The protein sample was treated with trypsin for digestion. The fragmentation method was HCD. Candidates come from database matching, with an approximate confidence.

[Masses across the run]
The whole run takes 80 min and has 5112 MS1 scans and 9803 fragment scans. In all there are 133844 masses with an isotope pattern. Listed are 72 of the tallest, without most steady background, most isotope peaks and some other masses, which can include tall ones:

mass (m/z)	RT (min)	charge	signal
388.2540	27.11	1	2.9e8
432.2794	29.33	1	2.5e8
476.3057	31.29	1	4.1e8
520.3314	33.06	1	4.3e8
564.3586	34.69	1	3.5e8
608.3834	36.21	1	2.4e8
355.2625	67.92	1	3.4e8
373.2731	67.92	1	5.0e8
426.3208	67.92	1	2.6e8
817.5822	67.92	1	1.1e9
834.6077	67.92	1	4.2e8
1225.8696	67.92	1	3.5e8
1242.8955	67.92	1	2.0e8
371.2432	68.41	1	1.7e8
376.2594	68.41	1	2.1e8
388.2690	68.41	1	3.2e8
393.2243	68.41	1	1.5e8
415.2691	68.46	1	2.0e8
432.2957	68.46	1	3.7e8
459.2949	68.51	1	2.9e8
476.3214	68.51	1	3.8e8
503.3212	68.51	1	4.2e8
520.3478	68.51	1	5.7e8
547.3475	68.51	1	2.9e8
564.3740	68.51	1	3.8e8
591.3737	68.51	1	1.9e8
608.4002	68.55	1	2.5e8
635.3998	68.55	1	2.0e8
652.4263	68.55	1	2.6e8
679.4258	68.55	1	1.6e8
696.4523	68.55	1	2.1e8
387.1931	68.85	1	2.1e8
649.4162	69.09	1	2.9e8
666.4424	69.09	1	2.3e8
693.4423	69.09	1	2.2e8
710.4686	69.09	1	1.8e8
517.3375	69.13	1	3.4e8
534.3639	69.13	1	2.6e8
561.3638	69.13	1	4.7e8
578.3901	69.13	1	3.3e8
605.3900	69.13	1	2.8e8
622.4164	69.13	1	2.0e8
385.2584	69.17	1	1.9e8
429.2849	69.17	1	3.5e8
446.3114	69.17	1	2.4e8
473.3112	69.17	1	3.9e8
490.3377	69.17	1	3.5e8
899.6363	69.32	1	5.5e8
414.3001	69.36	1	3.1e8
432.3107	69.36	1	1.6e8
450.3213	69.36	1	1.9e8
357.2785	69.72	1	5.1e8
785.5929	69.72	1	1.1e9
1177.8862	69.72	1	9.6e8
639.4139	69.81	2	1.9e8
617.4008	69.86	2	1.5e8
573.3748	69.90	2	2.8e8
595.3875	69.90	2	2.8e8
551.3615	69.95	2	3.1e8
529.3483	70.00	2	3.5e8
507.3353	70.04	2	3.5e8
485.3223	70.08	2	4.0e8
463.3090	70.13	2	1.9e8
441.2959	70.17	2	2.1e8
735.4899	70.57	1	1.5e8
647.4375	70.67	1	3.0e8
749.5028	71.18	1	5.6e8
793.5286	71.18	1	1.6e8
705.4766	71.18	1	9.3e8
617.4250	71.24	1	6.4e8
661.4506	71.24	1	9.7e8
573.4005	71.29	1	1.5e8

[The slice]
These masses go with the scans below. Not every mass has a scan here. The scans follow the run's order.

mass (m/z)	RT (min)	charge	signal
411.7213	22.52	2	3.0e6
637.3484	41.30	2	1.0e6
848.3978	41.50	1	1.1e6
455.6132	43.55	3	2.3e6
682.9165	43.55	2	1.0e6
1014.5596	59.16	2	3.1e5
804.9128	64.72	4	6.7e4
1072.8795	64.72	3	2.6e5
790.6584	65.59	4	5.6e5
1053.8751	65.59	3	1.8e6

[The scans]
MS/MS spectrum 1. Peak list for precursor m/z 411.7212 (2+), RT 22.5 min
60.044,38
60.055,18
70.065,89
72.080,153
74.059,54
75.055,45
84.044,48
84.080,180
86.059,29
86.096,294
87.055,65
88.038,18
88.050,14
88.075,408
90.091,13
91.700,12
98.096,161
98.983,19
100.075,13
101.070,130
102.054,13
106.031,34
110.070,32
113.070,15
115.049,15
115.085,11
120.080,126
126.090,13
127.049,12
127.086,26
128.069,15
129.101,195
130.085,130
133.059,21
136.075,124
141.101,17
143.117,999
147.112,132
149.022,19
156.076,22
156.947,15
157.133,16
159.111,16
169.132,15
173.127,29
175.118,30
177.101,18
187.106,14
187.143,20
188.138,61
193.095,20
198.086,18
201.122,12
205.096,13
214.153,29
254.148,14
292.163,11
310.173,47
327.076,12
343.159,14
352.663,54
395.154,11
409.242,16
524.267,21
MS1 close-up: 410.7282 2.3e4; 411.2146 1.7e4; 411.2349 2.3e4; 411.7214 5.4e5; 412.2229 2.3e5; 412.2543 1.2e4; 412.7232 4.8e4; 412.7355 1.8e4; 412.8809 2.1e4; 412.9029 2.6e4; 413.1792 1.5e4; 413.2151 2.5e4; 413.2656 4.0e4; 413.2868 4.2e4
Peak assignments:
147.11 → y1 +K
310.17 → y2 +Y
409.24 → y3 +V
524.27 → y4 +D
129.10 → y1-H2O
130.09 → y1-NH3
292.16 → y2-H2O
101.07 → a1
214.15 → a2
72.08 → Imm-V
84.08 → Imm-K-NH3
86.10 → Imm-L/I
88.04 → Imm-D
136.08 → Imm-Y
Candidate: [Carbamidomethyl]-AIGDVYK 65%

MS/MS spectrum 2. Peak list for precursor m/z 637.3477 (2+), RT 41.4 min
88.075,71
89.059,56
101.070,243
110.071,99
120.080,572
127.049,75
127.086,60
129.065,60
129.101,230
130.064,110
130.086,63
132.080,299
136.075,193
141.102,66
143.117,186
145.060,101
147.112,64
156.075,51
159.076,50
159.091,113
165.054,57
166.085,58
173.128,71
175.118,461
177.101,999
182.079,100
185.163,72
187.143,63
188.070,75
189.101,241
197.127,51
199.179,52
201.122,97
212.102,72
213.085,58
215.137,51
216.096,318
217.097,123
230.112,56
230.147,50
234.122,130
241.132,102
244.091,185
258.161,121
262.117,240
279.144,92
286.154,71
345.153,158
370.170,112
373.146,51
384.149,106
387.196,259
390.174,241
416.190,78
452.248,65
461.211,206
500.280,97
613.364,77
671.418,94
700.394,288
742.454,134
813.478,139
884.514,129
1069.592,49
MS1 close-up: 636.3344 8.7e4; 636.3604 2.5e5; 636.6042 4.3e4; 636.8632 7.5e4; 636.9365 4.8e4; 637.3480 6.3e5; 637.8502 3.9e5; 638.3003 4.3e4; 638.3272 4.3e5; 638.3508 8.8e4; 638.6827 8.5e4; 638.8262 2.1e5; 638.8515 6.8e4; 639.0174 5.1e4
Peak assignments:
175.12 → y1 +R
387.20 → y3 +PD
500.28 → y4 +L
613.36 → y5 +L
700.39 → y6 +S
813.48 → y7 +I
884.51 → y8 +A
1069.59 → y10 +GQ
262.12 → b2 +[Carbamidomethyl]-FG
390.17 → b3 +Q
461.21 → b4 +A
370.17 → y3-NH3
373.15 → b3-NH3
177.10 → a1
234.12 → a2
173.13 → internal IS-CO
201.12 → internal IS
213.09 → internal PD
101.07 → Imm-Q
120.08 → Imm-F
Candidate: [Carbamidomethyl]-FGQAISLLPDR 85%

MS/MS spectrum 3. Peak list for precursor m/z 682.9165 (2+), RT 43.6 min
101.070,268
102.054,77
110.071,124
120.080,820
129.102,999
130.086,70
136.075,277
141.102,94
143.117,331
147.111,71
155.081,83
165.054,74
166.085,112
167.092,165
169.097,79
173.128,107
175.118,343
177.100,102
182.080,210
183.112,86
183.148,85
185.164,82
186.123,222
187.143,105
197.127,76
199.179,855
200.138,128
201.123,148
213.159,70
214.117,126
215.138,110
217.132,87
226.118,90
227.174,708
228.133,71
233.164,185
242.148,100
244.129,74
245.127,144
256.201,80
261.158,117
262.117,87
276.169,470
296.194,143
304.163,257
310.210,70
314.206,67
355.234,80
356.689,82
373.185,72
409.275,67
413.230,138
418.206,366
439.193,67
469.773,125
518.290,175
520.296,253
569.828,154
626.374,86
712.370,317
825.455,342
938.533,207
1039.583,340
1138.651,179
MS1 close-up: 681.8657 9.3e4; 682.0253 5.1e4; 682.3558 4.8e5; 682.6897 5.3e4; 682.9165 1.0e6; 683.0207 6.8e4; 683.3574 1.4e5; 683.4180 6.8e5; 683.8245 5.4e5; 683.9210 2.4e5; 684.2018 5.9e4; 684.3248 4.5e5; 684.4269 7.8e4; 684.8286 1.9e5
Peak assignments:
175.12 → y1 +R
304.16 → y2 +E
518.29 → y4 +TL
712.37 → y5 +H[Carbamidomethyl]
356.69 → y5 2+
825.46 → y6 +L
413.23 → y6 2+
938.53 → y7 +L
469.77 → y7 2+
1039.58 → y8 +T
520.30 → y8 2+
1138.65 → y9 +V
569.83 → y9 2+
626.37 → y10 2+ +L
227.17 → b2 +IL
409.28 → b4-H2O
199.18 → a2
296.19 → internal LVT-H2O
314.21 → internal LVT
102.05 → Imm-E
110.07 → Imm-H
Candidate: ILVTLLH[Carbamidomethyl]TLER 90%

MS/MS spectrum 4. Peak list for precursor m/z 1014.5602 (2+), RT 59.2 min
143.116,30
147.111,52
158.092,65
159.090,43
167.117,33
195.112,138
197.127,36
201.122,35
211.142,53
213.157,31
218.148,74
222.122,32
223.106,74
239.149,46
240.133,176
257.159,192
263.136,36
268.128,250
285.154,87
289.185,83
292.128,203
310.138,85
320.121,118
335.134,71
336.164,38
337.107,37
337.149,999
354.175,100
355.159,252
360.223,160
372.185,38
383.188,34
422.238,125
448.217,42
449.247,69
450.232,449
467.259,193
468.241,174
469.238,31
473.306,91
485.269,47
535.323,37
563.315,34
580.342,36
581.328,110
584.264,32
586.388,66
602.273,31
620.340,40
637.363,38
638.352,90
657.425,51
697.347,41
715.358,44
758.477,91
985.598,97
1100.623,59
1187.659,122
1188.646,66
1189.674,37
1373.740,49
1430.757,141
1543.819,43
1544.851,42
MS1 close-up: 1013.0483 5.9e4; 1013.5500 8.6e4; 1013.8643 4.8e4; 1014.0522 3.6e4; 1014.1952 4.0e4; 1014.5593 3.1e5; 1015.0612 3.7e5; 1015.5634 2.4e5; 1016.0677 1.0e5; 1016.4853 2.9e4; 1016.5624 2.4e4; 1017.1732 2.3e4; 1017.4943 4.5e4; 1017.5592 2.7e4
Peak assignments:
147.11 → y1 +K
218.15 → y2 +A
289.19 → y3 +A
360.22 → y4 +A
473.31 → y5 +I
586.39 → y6 +L
657.43 → y7 +A
758.48 → y8 +T
985.60 → y11 +GGI
1100.62 → y12 +D
1187.66 → y13 +S
1373.74 → y14 +W
1430.76 → y15 +G
1543.82 → y16 +L
285.15 → b2 +[Carbamidomethyl]-QV
372.19 → b3 +S
485.27 → b4 +L
201.12 → y2-NH3
268.13 → b2-NH3
354.18 → b3-H2O
355.16 → b3-NH3
467.26 → b4-H2O
468.24 → b4-NH3
580.34 → b5-H2O
581.33 → b5-NH3
637.36 → b6-H2O
638.35 → b6-NH3
158.09 → a1
257.16 → a2
159.09 → Imm-W
Candidate: [Carbamidomethyl]-QVSLLGWSDGGITALIAAAK 45%

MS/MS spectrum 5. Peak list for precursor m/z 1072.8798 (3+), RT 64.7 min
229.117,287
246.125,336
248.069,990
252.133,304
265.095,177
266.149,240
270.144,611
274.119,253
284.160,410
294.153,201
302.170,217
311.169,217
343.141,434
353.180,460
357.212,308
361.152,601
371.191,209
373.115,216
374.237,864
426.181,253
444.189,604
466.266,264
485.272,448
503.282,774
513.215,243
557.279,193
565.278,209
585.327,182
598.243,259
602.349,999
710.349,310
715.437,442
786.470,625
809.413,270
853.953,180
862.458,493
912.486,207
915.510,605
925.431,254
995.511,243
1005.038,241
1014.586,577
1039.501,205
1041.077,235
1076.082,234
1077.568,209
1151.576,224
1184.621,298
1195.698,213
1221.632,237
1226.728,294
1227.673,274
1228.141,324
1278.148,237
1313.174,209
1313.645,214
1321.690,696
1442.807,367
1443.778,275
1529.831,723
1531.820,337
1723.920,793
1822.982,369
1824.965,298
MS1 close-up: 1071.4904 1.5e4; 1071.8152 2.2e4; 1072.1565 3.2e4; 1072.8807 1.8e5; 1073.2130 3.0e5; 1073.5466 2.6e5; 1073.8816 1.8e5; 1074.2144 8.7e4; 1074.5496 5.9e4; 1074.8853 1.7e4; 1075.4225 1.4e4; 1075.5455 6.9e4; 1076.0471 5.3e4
Peak assignments:
374.24 → y3 +NLK
503.28 → y4 +E
602.35 → y5 +V
715.44 → y6 +I
786.47 → y7 +A
915.51 → y8 +E
1014.59 → y9 +V
1226.73 → y11 +LV
1442.81 → y13 +TD
1529.83 → y14 +S
1723.92 → y15 +H[Carbamidomethyl]
862.46 → y15 2+
1822.98 → y16 +V
1005.04 → y18 2+ +SV
1076.08 → y20 2+ +AA
1278.15 → y24 2+
1321.69 → y25 2+ +S
302.17 → b3 +TLS
1151.58 → b22 2+
357.21 → y3-NH3
485.27 → y4-H2O
585.33 → y5-NH3
853.95 → y15-NH3 2+
1313.17 → y25-NH3 2+
284.16 → b3-H2O
444.19 → b4-H2O
557.28 → b5-H2O
229.12 → internal DL
246.13 → internal C[Carbamidomethyl]L-CO
248.07 → internal SC[Carbamidomethyl]
274.12 → internal C[Carbamidomethyl]L
294.15 → internal VH[Carbamidomethyl]
343.14 → internal LSC[Carbamidomethyl]-H2O
361.15 → internal LSC[Carbamidomethyl]
Candidate: TLSC[Carbamidomethyl]LSTSTDAASVVH[Carbamidomethyl]STDLVVEAIVENLK 90%

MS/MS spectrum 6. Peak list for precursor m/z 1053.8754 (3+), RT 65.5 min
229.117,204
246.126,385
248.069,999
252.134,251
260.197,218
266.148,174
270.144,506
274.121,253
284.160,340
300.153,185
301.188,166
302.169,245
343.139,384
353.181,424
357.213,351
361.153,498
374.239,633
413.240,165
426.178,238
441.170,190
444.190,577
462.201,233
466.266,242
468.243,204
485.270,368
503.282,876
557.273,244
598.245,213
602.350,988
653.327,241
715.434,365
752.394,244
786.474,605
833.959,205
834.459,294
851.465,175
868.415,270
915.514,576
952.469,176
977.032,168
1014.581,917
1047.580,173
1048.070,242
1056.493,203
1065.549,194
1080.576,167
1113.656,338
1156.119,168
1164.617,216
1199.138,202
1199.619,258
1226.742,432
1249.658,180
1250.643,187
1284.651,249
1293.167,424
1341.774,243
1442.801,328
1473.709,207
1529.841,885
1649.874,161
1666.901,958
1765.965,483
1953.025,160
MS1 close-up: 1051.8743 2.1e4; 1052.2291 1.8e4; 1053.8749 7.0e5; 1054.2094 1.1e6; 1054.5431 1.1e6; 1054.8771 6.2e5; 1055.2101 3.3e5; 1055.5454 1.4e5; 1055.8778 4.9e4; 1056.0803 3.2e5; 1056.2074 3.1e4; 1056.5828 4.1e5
Relative to scan 5, the neutral mass is about 57.01 Da lighter. Recurring here: that scan's y5, y6, y7, y8, y9, y11, y13 and y14. Moved by the same mass, divided by the ion's charge: scan 5's y15 to 1666.90, y15 2+ to 833.96, y16 to 1765.97, y20 2+ to 1047.58, y24 2+ to 1249.66.
Peak assignments:
260.20 → y2 +LK
374.24 → y3 +N
503.28 → y4 +E
602.35 → y5 +V
715.43 → y6 +I
786.47 → y7 +A
915.51 → y8 +E
1014.58 → y9 +V
1113.66 → y10 +V
1226.74 → y11 +L
1341.77 → y12 +D
1442.80 → y13 +T
1529.84 → y14 +S
1666.90 → y15 +H
833.96 → y15 2+
1765.97 → y16 +V
1047.58 → y20 2+
1199.14 → y23 2+ +STD
1249.66 → y24 2+ +T
1293.17 → y25 2+ +S
302.17 → b3 +TLS
462.20 → b4 +C[Carbamidomethyl]
357.21 → y3-NH3
485.27 → y4-H2O
1649.87 → y15-NH3
1284.65 → y25-NH3 2+
284.16 → b3-H2O
444.19 → b4-H2O
557.27 → b5-H2O
229.12 → internal DL
246.13 → internal C[Carbamidomethyl]L-CO
248.07 → internal SC[Carbamidomethyl]
274.12 → internal C[Carbamidomethyl]L
300.15 → internal VEA
361.15 → internal LSC[Carbamidomethyl]
413.24 → internal VEAI
441.17 → internal HSTD
834.46 → y15 2+ iso1
Candidate: TLSC[Carbamidomethyl]LSTSTDAASVVHSTDLVVEAIVENLK 99%

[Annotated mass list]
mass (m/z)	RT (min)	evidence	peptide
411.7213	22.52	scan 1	[Carbamidomethyl]-AIGDVYK (uncertain)
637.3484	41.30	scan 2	[Carbamidomethyl]-FGQAISLLPDR
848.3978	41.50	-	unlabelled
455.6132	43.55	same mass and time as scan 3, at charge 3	ILVTLLH[Carbamidomethyl]TLER
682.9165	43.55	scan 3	ILVTLLH[Carbamidomethyl]TLER
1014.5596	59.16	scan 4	[Carbamidomethyl]-QVSLLGWSDGGITALIAAAK (only a guess)
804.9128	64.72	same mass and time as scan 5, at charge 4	TLSC[Carbamidomethyl]LSTSTDAASVVH[Carbamidomethyl]STDLVVEAIVENLK
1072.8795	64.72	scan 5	TLSC[Carbamidomethyl]LSTSTDAASVVH[Carbamidomethyl]STDLVVEAIVENLK
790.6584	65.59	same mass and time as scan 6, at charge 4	TLSC[Carbamidomethyl]LSTSTDAASVVHSTDLVVEAIVENLK
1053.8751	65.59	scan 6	TLSC[Carbamidomethyl]LSTSTDAASVVHSTDLVVEAIVENLK